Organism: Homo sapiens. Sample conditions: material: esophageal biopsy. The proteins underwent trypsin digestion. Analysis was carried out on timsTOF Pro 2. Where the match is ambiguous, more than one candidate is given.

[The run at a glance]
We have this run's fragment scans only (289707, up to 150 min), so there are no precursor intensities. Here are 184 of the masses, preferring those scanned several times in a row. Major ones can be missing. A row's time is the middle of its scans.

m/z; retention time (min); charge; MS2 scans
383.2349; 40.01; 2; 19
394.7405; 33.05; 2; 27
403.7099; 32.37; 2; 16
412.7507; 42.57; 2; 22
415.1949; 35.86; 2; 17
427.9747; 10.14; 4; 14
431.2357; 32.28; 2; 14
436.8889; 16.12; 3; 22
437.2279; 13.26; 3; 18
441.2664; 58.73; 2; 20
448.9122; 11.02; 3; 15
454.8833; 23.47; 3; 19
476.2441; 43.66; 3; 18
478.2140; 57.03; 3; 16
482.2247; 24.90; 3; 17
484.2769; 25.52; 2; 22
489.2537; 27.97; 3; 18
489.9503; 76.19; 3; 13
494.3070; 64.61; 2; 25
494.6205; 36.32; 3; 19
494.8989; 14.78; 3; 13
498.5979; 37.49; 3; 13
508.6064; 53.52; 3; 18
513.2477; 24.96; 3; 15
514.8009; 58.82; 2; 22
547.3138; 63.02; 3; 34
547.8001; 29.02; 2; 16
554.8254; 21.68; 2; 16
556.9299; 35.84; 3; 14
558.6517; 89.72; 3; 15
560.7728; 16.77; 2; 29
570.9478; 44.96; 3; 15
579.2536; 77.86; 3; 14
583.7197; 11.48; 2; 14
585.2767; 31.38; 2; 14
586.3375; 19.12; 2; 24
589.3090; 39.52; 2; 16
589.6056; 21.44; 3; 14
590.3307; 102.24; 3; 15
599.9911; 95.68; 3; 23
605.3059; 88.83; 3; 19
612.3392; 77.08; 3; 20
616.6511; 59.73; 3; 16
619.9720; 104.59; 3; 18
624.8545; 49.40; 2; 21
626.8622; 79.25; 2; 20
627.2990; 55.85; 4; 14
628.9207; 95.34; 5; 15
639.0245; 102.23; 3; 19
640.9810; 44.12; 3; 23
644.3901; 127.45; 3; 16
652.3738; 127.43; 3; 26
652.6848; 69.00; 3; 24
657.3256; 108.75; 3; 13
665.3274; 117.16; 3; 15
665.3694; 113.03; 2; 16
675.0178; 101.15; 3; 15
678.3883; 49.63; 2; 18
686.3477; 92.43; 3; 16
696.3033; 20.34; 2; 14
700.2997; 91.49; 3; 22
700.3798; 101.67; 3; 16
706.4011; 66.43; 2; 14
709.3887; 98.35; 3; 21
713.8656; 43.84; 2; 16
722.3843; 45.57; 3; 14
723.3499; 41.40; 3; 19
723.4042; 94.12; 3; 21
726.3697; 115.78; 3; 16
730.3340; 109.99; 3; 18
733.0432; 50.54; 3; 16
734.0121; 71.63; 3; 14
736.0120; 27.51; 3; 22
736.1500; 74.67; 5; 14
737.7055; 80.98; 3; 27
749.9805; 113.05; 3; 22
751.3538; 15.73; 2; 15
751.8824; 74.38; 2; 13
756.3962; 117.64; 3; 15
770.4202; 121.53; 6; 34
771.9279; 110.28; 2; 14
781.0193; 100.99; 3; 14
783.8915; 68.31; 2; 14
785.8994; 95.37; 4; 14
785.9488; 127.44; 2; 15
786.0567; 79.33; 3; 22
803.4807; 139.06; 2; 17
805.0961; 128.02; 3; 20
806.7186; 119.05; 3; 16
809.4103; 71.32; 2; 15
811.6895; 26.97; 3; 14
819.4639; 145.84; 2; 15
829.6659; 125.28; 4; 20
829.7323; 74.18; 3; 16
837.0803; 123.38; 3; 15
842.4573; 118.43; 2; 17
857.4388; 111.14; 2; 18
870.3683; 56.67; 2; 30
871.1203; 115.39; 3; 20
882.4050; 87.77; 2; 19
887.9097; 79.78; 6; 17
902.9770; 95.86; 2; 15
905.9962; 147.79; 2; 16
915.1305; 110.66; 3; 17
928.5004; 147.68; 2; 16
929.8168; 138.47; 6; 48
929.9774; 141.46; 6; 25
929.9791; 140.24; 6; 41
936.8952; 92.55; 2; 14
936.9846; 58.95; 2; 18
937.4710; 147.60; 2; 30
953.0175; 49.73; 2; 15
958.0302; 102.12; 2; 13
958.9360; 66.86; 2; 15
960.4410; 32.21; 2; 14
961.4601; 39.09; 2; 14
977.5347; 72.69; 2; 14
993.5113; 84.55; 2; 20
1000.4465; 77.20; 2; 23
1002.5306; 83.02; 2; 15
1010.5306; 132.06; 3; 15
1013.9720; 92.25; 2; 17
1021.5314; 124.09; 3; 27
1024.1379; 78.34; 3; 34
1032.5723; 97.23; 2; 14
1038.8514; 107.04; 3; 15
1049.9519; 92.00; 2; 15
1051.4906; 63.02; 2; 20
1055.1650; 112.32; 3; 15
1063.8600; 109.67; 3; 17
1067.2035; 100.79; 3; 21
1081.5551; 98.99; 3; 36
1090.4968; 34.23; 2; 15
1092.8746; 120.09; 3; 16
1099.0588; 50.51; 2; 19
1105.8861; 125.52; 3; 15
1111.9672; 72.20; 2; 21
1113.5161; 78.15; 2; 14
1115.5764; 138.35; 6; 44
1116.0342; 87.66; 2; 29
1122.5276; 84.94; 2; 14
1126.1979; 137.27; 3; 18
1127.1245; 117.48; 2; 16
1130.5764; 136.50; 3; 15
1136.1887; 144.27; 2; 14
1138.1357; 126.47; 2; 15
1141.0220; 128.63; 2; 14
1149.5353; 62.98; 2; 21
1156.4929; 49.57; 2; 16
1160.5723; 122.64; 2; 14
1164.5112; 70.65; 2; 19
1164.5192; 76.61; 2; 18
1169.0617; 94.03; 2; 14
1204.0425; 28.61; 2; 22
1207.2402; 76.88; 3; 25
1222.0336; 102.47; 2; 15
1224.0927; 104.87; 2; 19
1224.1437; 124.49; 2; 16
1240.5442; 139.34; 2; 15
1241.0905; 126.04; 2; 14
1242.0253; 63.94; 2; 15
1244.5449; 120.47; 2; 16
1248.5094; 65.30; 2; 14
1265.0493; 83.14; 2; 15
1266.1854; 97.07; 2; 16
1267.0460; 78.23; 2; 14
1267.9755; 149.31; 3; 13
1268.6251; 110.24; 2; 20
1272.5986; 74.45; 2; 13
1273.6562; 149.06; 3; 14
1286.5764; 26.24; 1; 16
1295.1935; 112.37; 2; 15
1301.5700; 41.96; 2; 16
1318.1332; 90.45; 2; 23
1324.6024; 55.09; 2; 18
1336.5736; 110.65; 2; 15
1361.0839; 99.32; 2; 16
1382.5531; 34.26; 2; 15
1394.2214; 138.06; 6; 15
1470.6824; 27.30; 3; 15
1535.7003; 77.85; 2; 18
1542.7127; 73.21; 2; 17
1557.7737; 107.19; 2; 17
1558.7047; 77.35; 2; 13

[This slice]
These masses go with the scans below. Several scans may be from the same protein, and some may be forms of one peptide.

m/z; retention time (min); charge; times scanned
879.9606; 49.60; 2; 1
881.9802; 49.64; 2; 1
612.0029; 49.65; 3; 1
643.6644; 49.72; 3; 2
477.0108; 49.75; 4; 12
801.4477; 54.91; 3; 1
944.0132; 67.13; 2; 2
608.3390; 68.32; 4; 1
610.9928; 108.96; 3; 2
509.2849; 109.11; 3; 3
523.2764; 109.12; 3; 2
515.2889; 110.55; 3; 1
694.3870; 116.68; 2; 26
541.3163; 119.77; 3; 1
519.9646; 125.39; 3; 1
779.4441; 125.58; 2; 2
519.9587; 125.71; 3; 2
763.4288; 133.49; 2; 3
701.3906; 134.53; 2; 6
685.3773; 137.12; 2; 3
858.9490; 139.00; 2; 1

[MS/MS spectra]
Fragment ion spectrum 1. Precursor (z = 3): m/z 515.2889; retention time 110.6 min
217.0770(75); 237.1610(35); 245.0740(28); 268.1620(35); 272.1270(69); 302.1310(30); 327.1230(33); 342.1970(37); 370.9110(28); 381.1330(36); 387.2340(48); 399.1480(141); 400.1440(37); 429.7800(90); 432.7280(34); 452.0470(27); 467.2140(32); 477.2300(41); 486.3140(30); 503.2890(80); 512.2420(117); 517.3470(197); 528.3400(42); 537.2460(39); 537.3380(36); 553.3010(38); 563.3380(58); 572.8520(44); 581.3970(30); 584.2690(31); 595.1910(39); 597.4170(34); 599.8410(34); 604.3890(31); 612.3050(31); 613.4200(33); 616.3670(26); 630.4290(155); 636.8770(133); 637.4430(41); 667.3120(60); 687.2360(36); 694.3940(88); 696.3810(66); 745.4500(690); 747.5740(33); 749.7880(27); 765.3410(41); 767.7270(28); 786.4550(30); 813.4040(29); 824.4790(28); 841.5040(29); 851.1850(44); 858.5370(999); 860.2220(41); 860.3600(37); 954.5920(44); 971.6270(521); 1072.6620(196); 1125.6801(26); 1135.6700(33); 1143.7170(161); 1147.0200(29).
Peptide matches:
* GVDEATIIDILTKR | 0.99
Fragment assignments: 517.3470 (y4+); 630.4290 (y5+); 745.4500 (y6+); 858.5370 (y7+); 429.7800 (y7++); 971.6270 (y8+); 486.3140 (y8++); 1072.6620 (y9+); 1143.7170 (y10+); 636.8770 (y11++); 694.3940 (y12++); 272.1270 (b3+); 387.2340 (y3-NH3+); 841.5040 (y7-NH3+); 954.5920 (y8-NH3+); 1125.6801 (y10-H2O+)

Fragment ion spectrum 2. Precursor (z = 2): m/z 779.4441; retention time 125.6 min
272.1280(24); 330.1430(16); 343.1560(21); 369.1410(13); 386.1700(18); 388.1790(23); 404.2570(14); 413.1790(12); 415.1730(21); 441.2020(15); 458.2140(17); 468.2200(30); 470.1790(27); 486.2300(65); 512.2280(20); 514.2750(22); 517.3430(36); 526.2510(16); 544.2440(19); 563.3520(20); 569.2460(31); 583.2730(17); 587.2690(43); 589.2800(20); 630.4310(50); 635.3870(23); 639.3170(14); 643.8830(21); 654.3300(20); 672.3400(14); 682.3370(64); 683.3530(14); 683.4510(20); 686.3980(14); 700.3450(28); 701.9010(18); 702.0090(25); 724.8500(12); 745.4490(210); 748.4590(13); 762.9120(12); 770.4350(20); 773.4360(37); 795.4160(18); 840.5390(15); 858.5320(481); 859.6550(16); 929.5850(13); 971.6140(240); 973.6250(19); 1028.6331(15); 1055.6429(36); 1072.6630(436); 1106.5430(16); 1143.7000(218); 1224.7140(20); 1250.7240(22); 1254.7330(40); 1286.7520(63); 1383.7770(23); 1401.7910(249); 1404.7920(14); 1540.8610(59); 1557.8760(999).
Compared with scan 1, this peptide measures about 14.03 Da heavier. The peaks in common include scan 1's b3+, y4+, y5+, y6+, y7+, y8+, y9+ and y10+. Shifted by that mass, divided by the ion's charge: that scan's y11++ to 643.8830.
Peptide matches:
* GVDE[Methyl]ATIIDILTKR | 0.90
Fragment assignments: 404.2570 (y3+); 517.3430 (y4+); 630.4310 (y5+); 745.4490 (y6+); 858.5320 (y7+); 971.6140 (y8+); 1072.6630 (y9+); 1143.7000 (y10+); 1286.7520 (y11+); 643.8830 (y11++); 1401.7910 (y12+); 272.1280 (b3+); 415.1730 (b4+); 587.2690 (b6+); 700.3450 (b7+); 1383.7770 (b13+); 840.5390 (y7-H2O+); 1055.6429 (y9-NH3+); 563.3520 (y10-H2O++); 569.2460 (b6-H2O+); 682.3370 (b7-H2O+); 795.4160 (b8-H2O+); 770.4350 (precursor-H2O++); 1557.8760 (precursor+)

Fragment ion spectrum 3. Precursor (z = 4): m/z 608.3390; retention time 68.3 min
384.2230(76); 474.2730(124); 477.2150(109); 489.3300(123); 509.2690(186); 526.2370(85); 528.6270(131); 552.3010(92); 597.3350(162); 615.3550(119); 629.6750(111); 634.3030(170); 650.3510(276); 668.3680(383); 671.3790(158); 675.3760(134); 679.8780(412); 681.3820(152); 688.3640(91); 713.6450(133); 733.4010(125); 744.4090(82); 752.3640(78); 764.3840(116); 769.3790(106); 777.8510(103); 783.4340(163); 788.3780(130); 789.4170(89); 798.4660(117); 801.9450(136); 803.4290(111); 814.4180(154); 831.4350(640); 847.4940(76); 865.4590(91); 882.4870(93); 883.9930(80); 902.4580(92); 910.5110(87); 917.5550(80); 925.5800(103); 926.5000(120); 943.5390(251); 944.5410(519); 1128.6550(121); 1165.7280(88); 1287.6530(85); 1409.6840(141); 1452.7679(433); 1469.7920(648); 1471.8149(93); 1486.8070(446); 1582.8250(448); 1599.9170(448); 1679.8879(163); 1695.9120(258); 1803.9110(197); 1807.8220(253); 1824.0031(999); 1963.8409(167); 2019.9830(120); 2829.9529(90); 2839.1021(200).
Peptide matches:
* QQIK[Formyl]AAYLQETGKPLDETLKK | 0.55
* [Formyl]-QQIKAAYLQETGKPLDETLKK | 0.30
Positional isomers that this scan does not fully resolve.
Fragment assignments (top candidate): 489.3300 (y4+); 733.4010 (y6+); 943.5390 (y8+); 1128.6550 (y10+); 615.3550 (y11++); 679.8780 (y12++); 1486.8070 (y13+); 1599.9170 (y14+); 597.3350 (b5+); 668.3680 (b6+); 831.4350 (b7+); 509.2690 (b4-NH3+); 650.3510 (b6-H2O+); 814.4180 (b7-NH3+); 926.5000 (b8-H2O+); 1469.7920 (b13-H2O+); 1679.8879 (b15-H2O+); 384.2230 (internal TGKP)

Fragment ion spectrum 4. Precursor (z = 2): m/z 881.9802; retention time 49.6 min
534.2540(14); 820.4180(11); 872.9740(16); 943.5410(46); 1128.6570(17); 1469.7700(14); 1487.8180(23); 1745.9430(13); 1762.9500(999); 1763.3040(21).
Peptide matches:
* YLQETGKPLDETLKK | 0.60
Fragment assignments: 943.5410 (y8+); 1128.6570 (y10+); 534.2540 (b4+); 820.4180 (b7+); 1469.7700 (y13-NH3+); 872.9740 (precursor-H2O++); 1762.9500 (precursor+)

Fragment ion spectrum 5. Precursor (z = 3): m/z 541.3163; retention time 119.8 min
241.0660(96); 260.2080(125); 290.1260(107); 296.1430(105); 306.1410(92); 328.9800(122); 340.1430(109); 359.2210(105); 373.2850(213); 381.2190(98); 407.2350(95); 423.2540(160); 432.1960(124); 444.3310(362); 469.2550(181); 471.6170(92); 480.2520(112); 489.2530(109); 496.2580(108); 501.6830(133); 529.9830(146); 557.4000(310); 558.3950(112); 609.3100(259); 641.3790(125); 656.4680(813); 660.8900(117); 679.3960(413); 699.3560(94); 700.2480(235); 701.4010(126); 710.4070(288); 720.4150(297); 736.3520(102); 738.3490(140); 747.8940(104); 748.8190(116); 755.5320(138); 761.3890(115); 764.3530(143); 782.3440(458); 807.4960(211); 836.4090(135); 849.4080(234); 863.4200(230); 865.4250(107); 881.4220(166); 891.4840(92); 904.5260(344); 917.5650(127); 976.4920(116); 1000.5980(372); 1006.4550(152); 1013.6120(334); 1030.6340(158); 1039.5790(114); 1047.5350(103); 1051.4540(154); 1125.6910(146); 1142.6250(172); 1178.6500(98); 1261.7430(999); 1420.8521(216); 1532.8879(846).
Peptide matches:
* ALTGH[Oxidation]LEEVVLALLK | 0.50
Fragment assignments: 373.2850 (y3+); 557.4000 (y5+); 656.4680 (y6+); 755.5320 (y7+); 1013.6120 (y9+); 496.2580 (b5+); 1178.6500 (b11+); 1261.7430 (y11-H2O+); 710.4070 (y13-H2O++); 1532.8879 (y14-H2O+); 849.4080 (b8-H2O+); 1047.5350 (b10-H2O+)

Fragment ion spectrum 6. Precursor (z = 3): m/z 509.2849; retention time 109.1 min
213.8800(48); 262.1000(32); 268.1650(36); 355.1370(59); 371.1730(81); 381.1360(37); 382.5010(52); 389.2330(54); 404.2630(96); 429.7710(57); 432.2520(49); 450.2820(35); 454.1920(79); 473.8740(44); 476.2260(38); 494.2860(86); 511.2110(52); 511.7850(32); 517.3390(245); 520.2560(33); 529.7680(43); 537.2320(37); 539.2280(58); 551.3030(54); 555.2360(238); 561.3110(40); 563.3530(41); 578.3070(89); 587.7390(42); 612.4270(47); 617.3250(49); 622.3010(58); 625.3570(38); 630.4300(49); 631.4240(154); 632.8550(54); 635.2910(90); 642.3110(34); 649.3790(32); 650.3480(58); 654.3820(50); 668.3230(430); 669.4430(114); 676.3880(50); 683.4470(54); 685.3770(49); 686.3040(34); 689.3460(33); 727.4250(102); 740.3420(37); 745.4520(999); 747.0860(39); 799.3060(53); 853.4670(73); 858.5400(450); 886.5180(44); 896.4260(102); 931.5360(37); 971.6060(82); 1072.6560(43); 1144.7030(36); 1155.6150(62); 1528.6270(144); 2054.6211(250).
Peptide matches:
* GVDEAT[Dehydrated]IIDILTKR | 0.40
* GVD[Dehydrated]EATIIDILTKR | 0.25
* GVDE[Dehydrated]ATIIDILTKR | 0.15
Positional isomers that this scan does not fully resolve.
Fragment assignments (top candidate): 404.2630 (y3+); 517.3390 (y4+); 630.4300 (y5+); 745.4520 (y6+); 858.5400 (y7+); 429.7710 (y7++); 971.6060 (y8+); 563.3530 (y10++); 685.3770 (y12++); 555.2360 (b6+); 668.3230 (b7+); 896.4260 (b9+); 676.3880 (b13++); 612.4270 (y5-H2O+); 454.1920 (b5-H2O+); 537.2320 (b6-H2O+); 268.1650 (internal AT[Dehydrated]I)

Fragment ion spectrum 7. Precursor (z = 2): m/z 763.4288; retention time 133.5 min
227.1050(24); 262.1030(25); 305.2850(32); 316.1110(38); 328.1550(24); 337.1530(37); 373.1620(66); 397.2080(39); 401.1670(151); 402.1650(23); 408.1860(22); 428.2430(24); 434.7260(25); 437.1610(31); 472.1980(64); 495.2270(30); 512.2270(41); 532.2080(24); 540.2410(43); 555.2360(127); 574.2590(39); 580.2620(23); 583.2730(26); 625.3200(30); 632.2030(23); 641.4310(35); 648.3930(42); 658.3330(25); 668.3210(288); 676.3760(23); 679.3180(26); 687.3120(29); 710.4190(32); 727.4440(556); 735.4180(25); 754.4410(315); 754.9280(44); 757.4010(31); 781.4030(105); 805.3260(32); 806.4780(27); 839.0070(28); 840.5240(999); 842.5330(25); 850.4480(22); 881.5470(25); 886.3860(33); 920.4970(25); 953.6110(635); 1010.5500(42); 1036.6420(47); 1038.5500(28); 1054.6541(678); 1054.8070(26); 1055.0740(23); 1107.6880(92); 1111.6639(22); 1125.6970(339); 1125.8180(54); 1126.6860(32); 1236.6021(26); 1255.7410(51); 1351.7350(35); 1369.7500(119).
Peptide matches:
* GVDEATIIDILT[Dehydrated]KR | 0.35
* GVDEATIID[Dehydrated]ILTKR | 0.30
Positional isomers that this scan does not fully resolve.
Fragment assignments (top candidate): 727.4440 (y6+); 840.5240 (y7+); 953.6110 (y8+); 1054.6541 (y9+); 1125.6970 (y10+); 1369.7500 (y12+); 401.1670 (b4+); 472.1980 (b5+); 1351.7350 (b13+); 676.3760 (b13++); 710.4190 (y6-NH3+); 1036.6420 (y9-H2O+); 1107.6880 (y10-H2O+); 555.2360 (b6-H2O+); 668.3210 (b7-H2O+); 781.4030 (b8-H2O+); 754.9280 (precursor-NH3++); 316.1110 (internal DEA)

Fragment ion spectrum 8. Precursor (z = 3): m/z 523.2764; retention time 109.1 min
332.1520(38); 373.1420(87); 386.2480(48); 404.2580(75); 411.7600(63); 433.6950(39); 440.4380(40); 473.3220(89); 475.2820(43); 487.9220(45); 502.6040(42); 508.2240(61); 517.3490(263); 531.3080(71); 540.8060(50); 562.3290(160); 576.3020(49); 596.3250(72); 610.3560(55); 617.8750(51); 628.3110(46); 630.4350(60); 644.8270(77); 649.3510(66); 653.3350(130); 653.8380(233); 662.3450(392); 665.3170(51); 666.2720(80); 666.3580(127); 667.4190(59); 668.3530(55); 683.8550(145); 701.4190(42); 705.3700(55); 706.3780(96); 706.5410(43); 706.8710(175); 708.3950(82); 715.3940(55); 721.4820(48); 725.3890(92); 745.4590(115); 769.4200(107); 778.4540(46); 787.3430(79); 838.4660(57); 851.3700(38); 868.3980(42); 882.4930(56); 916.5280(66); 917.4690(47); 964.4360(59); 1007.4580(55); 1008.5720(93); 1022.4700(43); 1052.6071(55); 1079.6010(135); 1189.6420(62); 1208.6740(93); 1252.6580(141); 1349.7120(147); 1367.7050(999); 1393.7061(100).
Peptide matches:
* GVDEATIIDILTKR plus an aluminium ion in place of three protons (+23.958 Da), site not determined | 0.40
Fragment assignments: 404.2580 (y3+); 517.3490 (y4+); 630.4350 (y5+); 745.4590 (y6+); 706.3780 (y12++); 1393.7061 (b13+); 386.2480 (y3-H2O+)

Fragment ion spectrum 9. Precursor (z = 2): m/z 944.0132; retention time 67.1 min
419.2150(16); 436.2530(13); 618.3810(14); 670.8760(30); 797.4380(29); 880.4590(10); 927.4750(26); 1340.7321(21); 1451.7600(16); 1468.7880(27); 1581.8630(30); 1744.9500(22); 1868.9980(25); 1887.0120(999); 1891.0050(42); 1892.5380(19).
Peptide matches:
* AAYLQETGKPLD[Dehydrated]ETLKK | 0.15
* AAYLQET[Dehydrated]GKPLDETLKK | 0.15
* AAYLQE[Dehydrated]TGKPLDETLKK | 0.10
Positional isomers that this scan does not fully resolve.
Fragment assignments (top candidate): 618.3810 (y5+); 1340.7321 (y12+); 670.8760 (y12++); 1468.7880 (y13+); 1581.8630 (y14+); 1744.9500 (y15+); 1451.7600 (y13-NH3+); 1887.0120 (precursor+)

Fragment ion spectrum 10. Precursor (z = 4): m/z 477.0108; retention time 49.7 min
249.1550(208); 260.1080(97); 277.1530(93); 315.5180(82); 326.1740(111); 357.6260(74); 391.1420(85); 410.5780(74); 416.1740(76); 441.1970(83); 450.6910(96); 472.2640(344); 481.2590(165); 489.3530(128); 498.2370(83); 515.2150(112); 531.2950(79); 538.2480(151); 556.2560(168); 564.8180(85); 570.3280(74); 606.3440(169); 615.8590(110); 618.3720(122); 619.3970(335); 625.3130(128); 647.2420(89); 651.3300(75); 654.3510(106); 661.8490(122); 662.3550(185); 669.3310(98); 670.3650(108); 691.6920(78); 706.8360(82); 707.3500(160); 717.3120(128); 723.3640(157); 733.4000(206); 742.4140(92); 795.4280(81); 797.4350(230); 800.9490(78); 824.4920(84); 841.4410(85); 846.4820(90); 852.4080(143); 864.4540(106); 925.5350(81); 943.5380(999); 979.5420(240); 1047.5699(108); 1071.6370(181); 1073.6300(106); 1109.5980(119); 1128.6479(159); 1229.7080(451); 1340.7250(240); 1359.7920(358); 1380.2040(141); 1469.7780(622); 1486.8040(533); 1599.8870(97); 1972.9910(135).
Peptide matches:
* AAYLQETGKPLDETLKK | 0.99
Fragment assignments: 618.3720 (y5+); 733.4000 (y6+); 846.4820 (y7+); 943.5380 (y8+); 472.2640 (y8++); 1071.6370 (y9+); 1128.6479 (y10+); 1229.7080 (y11+); 410.5780 (y11+++); 1486.8040 (y13+); 1599.8870 (y14+); 925.5350 (y8-H2O+); 606.3440 (y11-H2O++); 1340.7250 (y12-H2O+); 1469.7780 (y13-NH3+); 416.1740 (internal QETG); 556.2560 (internal PLDET)

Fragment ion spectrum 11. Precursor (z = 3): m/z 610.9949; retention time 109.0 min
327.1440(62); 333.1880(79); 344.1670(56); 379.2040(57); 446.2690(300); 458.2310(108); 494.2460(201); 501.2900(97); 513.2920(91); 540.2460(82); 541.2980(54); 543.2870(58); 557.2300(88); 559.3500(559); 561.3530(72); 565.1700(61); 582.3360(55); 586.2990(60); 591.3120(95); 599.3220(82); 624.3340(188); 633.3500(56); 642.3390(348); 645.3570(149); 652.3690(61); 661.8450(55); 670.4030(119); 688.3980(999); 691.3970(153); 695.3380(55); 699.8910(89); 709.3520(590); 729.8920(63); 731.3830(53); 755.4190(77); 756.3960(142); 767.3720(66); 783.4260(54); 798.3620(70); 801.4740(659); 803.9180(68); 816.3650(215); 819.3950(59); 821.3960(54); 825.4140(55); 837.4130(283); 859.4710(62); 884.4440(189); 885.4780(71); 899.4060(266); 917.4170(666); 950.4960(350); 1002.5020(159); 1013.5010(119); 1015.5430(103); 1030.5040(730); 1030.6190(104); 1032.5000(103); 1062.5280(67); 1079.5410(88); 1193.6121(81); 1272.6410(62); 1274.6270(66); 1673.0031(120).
Peptide matches:
* KGLGTDEDTLIEILASR | 0.90
Fragment assignments: 333.1880 (y3+); 446.2690 (y4+); 559.3500 (y5+); 688.3980 (y6+); 801.4740 (y7+); 816.3650 (b8+); 917.4170 (b9+); 1030.5040 (b10+); 1272.6410 (b12+); 798.3620 (b8-H2O+); 899.4060 (b9-H2O+); 1002.5020 (a10+)

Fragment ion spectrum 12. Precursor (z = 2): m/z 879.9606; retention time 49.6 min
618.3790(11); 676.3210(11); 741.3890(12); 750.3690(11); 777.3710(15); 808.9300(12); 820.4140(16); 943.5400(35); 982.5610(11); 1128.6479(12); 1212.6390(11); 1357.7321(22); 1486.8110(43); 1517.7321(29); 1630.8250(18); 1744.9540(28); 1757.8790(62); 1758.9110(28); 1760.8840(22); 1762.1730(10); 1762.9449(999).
Peptide matches: unidentified

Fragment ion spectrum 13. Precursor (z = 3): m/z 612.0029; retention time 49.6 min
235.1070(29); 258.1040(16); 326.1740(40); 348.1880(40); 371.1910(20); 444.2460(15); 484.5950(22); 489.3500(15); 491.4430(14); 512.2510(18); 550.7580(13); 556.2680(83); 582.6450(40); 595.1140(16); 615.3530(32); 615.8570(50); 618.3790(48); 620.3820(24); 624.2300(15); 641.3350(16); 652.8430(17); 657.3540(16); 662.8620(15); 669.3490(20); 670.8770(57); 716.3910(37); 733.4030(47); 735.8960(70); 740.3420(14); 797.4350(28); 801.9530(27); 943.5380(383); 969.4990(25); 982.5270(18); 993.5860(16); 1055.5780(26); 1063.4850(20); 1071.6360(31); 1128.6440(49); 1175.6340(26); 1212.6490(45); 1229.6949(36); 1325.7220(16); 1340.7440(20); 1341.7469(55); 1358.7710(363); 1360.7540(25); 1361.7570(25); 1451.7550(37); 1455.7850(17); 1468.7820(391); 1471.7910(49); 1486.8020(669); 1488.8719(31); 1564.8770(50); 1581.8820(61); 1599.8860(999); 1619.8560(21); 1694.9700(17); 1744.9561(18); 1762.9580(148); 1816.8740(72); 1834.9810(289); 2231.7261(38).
Against scan 10, the neutral mass is about 71.03 Da lighter. The peaks in common include scan 10's y5+, y6+, y8+, y9+, y10+, y11+, y13+ and y14+.
Peptide matches:
* AYLQETGKPLDETLKK | 0.99
Fragment assignments: 618.3790 (y5+); 733.4030 (y6+); 943.5380 (y8+); 1071.6360 (y9+); 1128.6440 (y10+); 1229.6949 (y11+); 615.3530 (y11++); 1486.8020 (y13+); 1599.8860 (y14+); 1762.9580 (y15+); 235.1070 (b2+); 348.1880 (b3+); 716.3910 (y6-NH3+); 1340.7440 (y12-H2O+); 670.8770 (y12-H2O++); 1468.7820 (y13-H2O+); 1581.8820 (y14-H2O+); 1744.9561 (y15-H2O+); 371.1910 (internal LQE)

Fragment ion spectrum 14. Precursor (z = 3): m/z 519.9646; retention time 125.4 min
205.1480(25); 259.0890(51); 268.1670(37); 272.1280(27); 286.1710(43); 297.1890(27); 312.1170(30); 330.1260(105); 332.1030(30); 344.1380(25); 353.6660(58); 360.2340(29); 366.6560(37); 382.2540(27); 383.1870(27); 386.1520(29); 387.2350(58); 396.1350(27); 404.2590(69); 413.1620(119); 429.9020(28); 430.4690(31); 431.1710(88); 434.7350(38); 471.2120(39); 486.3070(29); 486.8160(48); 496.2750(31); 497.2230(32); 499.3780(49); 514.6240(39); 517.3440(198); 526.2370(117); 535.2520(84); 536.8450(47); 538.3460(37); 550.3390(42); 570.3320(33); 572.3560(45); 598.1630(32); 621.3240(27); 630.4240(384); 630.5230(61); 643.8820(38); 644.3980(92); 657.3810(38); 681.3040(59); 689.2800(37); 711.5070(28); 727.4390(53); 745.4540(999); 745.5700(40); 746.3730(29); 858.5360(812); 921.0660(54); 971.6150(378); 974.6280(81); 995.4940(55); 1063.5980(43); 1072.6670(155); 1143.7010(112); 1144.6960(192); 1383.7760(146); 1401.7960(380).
Same neutral mass as scan 2, at another charge and at about the same time. The peaks in common include scan 2's y5+, y6+, y7+, y8+, y9+, y10+, y11++ and y12+.
Peptide matches:
* GVDE[Methyl]ATIIDILTKR | 0.85
Fragment assignments: 404.2590 (y3+); 517.3440 (y4+); 630.4240 (y5+); 745.4540 (y6+); 858.5360 (y7+); 971.6150 (y8+); 486.3070 (y8++); 1072.6670 (y9+); 536.8450 (y9++); 1143.7010 (y10+); 572.3560 (y10++); 643.8820 (y11++); 1401.7960 (y12+); 272.1280 (b3+); 1383.7760 (b13+); 387.2350 (y3-NH3+); 727.4390 (y6-H2O+); 259.0890 (internal DE[Methyl]); 312.1170 (internal DE[Methyl]A-H2O); 330.1260 (internal DE[Methyl]A)

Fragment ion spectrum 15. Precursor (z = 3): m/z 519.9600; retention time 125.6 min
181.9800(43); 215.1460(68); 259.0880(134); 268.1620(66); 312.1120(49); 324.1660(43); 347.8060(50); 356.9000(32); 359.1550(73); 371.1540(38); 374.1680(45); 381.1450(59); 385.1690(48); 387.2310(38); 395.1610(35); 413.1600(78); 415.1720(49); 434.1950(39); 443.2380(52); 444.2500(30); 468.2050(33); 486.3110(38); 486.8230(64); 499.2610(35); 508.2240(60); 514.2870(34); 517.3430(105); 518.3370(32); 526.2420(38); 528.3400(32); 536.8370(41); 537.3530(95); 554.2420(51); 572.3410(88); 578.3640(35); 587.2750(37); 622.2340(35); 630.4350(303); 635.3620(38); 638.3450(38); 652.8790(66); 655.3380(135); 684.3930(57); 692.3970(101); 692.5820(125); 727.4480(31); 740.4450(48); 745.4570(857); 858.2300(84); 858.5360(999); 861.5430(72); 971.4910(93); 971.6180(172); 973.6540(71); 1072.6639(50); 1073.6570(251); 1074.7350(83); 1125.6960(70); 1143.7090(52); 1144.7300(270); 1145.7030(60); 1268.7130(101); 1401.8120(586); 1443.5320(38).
Peptide matches:
* GVD[Methyl]EATIIDILTKR | 0.45
* GVDE[Methyl]ATIIDILTKR | 0.45
Positional isomers that this scan does not fully resolve.
Fragment assignments (top candidate): 517.3430 (y4+); 630.4350 (y5+); 745.4570 (y6+); 858.5360 (y7+); 971.6180 (y8+); 486.3110 (y8++); 1072.6639 (y9+); 536.8370 (y9++); 1143.7090 (y10+); 1401.8120 (y12+); 587.2750 (b6+); 692.3970 (b13++); 387.2310 (y3-NH3+); 727.4480 (y6-H2O+); 1125.6960 (y10-H2O+); 468.2050 (b5-H2O+); 514.2870 (precursor-NH3+++)

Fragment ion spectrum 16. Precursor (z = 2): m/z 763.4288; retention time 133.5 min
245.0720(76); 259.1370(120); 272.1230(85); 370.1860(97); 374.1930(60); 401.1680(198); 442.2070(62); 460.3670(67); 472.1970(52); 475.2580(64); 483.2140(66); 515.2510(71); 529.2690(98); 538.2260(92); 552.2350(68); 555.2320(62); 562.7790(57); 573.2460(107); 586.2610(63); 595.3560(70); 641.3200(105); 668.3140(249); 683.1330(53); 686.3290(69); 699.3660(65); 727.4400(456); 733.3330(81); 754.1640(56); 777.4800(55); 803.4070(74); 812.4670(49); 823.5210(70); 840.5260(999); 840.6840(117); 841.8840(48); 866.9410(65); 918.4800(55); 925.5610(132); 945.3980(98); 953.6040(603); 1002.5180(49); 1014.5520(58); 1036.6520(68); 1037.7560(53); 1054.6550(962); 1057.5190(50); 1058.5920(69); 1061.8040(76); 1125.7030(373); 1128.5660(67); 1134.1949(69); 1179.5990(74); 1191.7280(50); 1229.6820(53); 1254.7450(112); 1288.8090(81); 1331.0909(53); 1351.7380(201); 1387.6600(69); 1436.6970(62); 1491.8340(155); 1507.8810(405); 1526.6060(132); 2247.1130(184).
Peptide matches:
* GVDEATIIDILT[Dehydrated]KR | 0.40
* GVDEATIID[Dehydrated]ILTKR | 0.35
Positional isomers that this scan does not fully resolve.
Fragment assignments (top candidate): 727.4400 (y6+); 840.5260 (y7+); 953.6040 (y8+); 1054.6550 (y9+); 1125.7030 (y10+); 1254.7450 (y11+); 272.1230 (b3+); 401.1680 (b4+); 472.1970 (b5+); 573.2460 (b6+); 686.3290 (b7+); 1351.7380 (b13+); 1036.6520 (y9-H2O+); 555.2320 (b6-H2O+); 668.3140 (b7-H2O+)

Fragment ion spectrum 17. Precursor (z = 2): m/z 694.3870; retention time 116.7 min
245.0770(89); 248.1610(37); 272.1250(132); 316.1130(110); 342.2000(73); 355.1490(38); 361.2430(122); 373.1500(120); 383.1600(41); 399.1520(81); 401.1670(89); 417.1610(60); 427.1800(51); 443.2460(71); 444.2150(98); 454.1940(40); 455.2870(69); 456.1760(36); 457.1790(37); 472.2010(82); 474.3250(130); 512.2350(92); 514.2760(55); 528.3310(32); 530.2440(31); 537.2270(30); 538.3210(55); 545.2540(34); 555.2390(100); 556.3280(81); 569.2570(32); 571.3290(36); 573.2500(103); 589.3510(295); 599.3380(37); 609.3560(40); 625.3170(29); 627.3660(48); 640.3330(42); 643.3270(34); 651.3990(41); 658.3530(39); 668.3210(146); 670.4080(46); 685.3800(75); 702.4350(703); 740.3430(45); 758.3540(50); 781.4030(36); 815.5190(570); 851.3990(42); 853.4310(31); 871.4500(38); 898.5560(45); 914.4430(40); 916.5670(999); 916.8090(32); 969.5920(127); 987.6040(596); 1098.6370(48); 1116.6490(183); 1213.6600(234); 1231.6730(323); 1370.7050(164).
Against scan 1, this peptide measures about 156.09 Da lighter. Recurring here: that scan's b3+. Shifted by that mass: that scan's y6+ to 589.3510 (y5+ here), y7+ to 702.4350 (y6+ here), y9+ to 916.5670 (y8+ here).
Peptide matches:
* GVDEATIIDILTK | 0.99
Fragment assignments: 248.1610 (y2+); 361.2430 (y3+); 474.3250 (y4+); 589.3510 (y5+); 702.4350 (y6+); 815.5190 (y7+); 916.5670 (y8+); 987.6040 (y9+); 1116.6490 (y10+); 1231.6730 (y11+); 272.1250 (b3+); 401.1670 (b4+); 472.2010 (b5+); 573.2500 (b6+); 914.4430 (b9+); 898.5560 (y8-H2O+); 969.5920 (y9-H2O+); 1098.6370 (y10-H2O+); 1213.6600 (y11-H2O+); 454.1940 (b5-H2O+); 555.2390 (b6-H2O+); 668.3210 (b7-H2O+); 781.4030 (b8-H2O+); 545.2540 (a6+); 685.3800 (precursor-H2O++); 245.0770 (internal DE); 316.1130 (internal DEA); 342.2000 (internal IID); 417.1610 (internal DEAT); 443.2460 (internal TIID); 455.2870 (internal IIDI)

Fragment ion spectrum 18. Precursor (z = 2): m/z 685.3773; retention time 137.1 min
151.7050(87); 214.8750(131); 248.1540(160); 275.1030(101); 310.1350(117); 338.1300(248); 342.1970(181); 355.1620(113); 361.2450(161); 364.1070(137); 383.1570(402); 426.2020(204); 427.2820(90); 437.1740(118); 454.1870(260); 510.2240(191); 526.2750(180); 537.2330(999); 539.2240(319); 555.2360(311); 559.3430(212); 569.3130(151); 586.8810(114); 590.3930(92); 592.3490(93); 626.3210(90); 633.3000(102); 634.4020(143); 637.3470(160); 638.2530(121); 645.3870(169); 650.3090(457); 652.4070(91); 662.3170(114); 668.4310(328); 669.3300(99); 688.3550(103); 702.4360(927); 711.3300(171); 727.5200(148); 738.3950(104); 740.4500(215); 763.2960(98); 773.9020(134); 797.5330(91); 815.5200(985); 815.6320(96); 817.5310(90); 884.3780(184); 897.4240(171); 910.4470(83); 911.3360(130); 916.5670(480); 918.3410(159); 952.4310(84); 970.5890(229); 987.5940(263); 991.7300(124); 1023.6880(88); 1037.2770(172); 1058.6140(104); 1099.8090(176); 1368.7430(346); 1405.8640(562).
Peptide matches:
* GVD[Dehydrated]EATIIDILTK | 0.20
* GVDE[Dehydrated]ATIIDILTK | 0.15
Positional isomers that this scan does not fully resolve.
Fragment assignments (top candidate): 361.2450 (y3+); 702.4360 (y6+); 815.5200 (y7+); 916.5670 (y8+); 987.5940 (y9+); 383.1570 (b4+); 454.1870 (b5+); 555.2360 (b6+); 970.5890 (y9-NH3+); 537.2330 (b6-H2O+); 650.3090 (b7-H2O+); 355.1620 (a4+)

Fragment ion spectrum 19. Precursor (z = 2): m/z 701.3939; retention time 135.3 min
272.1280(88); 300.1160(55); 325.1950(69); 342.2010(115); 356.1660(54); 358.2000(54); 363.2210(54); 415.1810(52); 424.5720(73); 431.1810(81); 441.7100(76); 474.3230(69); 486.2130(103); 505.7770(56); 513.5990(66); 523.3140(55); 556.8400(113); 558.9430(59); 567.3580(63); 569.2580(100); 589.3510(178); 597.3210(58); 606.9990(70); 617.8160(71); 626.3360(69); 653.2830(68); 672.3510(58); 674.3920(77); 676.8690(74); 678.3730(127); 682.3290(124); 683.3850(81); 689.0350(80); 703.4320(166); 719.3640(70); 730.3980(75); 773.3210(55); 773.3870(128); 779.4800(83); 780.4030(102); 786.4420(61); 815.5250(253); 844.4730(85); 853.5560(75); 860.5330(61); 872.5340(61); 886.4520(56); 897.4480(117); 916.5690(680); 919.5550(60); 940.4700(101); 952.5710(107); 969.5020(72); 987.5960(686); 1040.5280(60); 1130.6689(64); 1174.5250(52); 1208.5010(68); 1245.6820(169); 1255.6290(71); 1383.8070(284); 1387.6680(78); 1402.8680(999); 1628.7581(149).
Against scan 17, this peptide measures about 14.01 Da heavier. Shared peaks include that scan's b3+, y4+, y5+, y7+, y8+ and y9+. Moved by the same mass: scan 17's b4+ to 415.1810, b5+ to 486.2130, y10+ to 1130.6689, y11+ to 1245.6820.
Peptide matches:
* GVDE[Methyl]ATIIDILTK | 0.80
* GVD[Methyl]EATIIDILTK | 0.10
Positional isomers that this scan does not fully resolve.
Fragment assignments (top candidate): 474.3230 (y4+); 589.3510 (y5+); 815.5250 (y7+); 916.5690 (y8+); 987.5960 (y9+); 1130.6689 (y10+); 1245.6820 (y11+); 272.1280 (b3+); 415.1810 (b4+); 486.2130 (b5+); 556.8400 (y10-H2O++); 569.2580 (b6-H2O+); 682.3290 (b7-H2O+); 342.2010 (internal IID)

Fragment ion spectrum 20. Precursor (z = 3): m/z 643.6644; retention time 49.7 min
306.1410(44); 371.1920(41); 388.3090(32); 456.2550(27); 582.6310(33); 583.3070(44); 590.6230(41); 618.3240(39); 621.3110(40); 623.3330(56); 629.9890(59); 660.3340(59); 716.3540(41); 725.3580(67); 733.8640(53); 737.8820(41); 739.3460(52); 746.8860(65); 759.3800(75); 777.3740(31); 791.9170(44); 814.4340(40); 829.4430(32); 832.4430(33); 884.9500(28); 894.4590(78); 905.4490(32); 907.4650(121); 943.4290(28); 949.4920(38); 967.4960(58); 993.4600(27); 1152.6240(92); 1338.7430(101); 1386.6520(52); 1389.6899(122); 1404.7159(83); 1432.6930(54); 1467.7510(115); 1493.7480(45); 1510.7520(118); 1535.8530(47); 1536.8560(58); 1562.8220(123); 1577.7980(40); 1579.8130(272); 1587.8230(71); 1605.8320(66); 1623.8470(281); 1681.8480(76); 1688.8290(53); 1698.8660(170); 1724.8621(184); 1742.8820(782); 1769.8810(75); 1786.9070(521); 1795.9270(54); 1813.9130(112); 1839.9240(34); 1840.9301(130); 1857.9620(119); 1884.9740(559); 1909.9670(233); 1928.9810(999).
Peptide matches:
* AAYLQETGKPLDETLKK, carrying an aluminium ion in place of three protons (+23.958 Da) at an undetermined site | 0.40
Fragment assignments: 967.4960 (y8+); 1152.6240 (y10+); 1510.7520 (y13+); 1623.8470 (y14+); 1786.9070 (y15+); 1857.9620 (y16+); 306.1410 (b3+); 777.3740 (b7+); 739.3460 (y6-H2O+); 949.4920 (y8-H2O+); 618.3240 (y11-H2O++); 1493.7480 (y13-NH3+); 746.8860 (y13-H2O++); 1605.8320 (y14-H2O+); 1769.8810 (y15-NH3+); 884.9500 (y15-H2O++); 1839.9240 (y16-H2O+); 1840.9301 (y16-NH3+); 759.3800 (b7-H2O+); 1928.9810 (precursor+); 371.1920 (internal LQE)

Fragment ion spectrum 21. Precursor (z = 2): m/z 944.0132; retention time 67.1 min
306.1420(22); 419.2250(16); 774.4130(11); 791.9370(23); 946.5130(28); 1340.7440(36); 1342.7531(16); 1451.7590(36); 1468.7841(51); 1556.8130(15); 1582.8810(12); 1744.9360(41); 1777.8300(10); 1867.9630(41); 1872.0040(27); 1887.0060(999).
Peptide matches:
* AAYLQETGKPLD[Dehydrated]ETLKK | 0.10
* AAYLQET[Dehydrated]GKPLDETLKK | 0.10
* AAYLQETGKPLDET[Dehydrated]LKK | 0.10
* AAYLQE[Dehydrated]TGKPLDETLKK | 0.05
Positional isomers that this scan does not fully resolve.
Fragment assignments (top candidate): 1340.7440 (y12+); 1468.7841 (y13+); 1744.9360 (y15+); 306.1420 (b3+); 419.2250 (b4+); 1451.7590 (y13-NH3+); 1887.0060 (precursor+)

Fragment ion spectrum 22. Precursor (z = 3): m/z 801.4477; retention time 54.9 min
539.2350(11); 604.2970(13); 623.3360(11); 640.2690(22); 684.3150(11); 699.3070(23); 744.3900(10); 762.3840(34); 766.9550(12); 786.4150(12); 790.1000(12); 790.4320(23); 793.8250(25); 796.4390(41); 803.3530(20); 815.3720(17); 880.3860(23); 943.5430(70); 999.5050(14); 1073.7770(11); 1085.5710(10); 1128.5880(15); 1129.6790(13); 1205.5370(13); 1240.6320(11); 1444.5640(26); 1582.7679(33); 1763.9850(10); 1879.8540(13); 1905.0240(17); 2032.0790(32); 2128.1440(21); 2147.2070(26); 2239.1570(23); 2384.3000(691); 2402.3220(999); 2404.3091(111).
Peptide matches:
* QQIKAAYLQETGKPLDETLKK | 0.60
Fragment assignments: 943.5430 (y8+); 1905.0240 (y17+); 2128.1440 (b19+); 786.4150 (b7-NH3+); 999.5050 (b18-NH3++); 2239.1570 (b20-NH3+); 2402.3220 (precursor+)

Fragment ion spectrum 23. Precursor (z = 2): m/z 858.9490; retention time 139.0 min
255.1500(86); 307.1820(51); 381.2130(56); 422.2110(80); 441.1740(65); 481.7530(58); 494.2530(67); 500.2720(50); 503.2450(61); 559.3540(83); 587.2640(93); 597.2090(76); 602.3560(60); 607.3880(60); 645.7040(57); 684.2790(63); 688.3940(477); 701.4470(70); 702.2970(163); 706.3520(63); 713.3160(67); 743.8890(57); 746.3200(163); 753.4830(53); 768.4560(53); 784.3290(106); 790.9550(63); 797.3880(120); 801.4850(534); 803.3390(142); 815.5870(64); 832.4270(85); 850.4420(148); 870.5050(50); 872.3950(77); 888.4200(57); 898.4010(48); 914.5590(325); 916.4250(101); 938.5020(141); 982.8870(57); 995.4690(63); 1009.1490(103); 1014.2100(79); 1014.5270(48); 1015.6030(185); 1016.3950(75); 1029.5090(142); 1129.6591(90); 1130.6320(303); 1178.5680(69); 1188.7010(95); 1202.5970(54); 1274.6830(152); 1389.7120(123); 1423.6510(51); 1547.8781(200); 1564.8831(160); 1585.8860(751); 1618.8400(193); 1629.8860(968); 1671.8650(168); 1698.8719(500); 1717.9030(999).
Peptide matches: unassigned

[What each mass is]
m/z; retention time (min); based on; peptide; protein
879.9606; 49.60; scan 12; unknown; -
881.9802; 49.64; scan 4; YLQETGKPLDETLKK (uncertain); ANXA1, if the peptide is right
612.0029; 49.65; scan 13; AYLQETGKPLDETLKK; ANXA1
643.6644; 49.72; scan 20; AAYLQETGKPLDETLKK and an aluminium ion in place of three protons (+23.958 Da), position not fixed by the fragments (only a guess); ANXA1, if the peptide is right
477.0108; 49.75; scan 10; AAYLQETGKPLDETLKK; ANXA1
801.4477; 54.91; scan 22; QQIKAAYLQETGKPLDETLKK (uncertain); ANXA1, if the peptide is right
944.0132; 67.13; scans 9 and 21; AAYLQETGKPLD[Dehydrated]ETLKK (only a guess); ANXA1, if the peptide is right
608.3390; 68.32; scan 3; QQIK[Formyl]AAYLQETGKPLDETLKK (site uncertain); ANXA1
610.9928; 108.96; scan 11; KGLGTDEDTLIEILASR; ANXA1
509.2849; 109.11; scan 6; GVDEAT[Dehydrated]IIDILTKR (only a guess); ANXA1, if the peptide is right
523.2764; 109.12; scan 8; GVDEATIIDILTKR, carrying an aluminium ion in place of three protons (+23.958 Da) at an undetermined site (only a guess); ANXA1, if the peptide is right
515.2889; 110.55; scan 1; GVDEATIIDILTKR; ANXA1
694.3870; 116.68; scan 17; GVDEATIIDILTK; ANXA1
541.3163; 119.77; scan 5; ALTGH[Oxidation]LEEVVLALLK (only a guess); ANXA1, if the peptide is right
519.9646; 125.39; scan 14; GVDE[Methyl]ATIIDILTKR; ANXA1
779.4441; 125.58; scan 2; GVDE[Methyl]ATIIDILTKR; ANXA1
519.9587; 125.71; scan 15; GVD[Methyl]EATIIDILTKR (site uncertain); ANXA1
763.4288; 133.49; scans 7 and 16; GVDEATIIDILT[Dehydrated]KR (only a guess); ANXA1, if the peptide is right
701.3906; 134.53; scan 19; GVDE[Methyl]ATIIDILTK (site uncertain); ANXA1
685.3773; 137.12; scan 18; GVD[Dehydrated]EATIIDILTK (only a guess); ANXA1, if the peptide is right
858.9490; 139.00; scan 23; unknown; -

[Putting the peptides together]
- Scans 1, 2, 3, 10, 11, 13, 14, 15, 17 and 19: 6 peptides of Annexin A1 (ANXA1, P04083). These scans cover residues 59-72, 78-98 and 128-144 of its 346 residues. Scans 4, 5, 6, 7, 8, 9, 16, 18, 20, 21 and 22 may belong here too.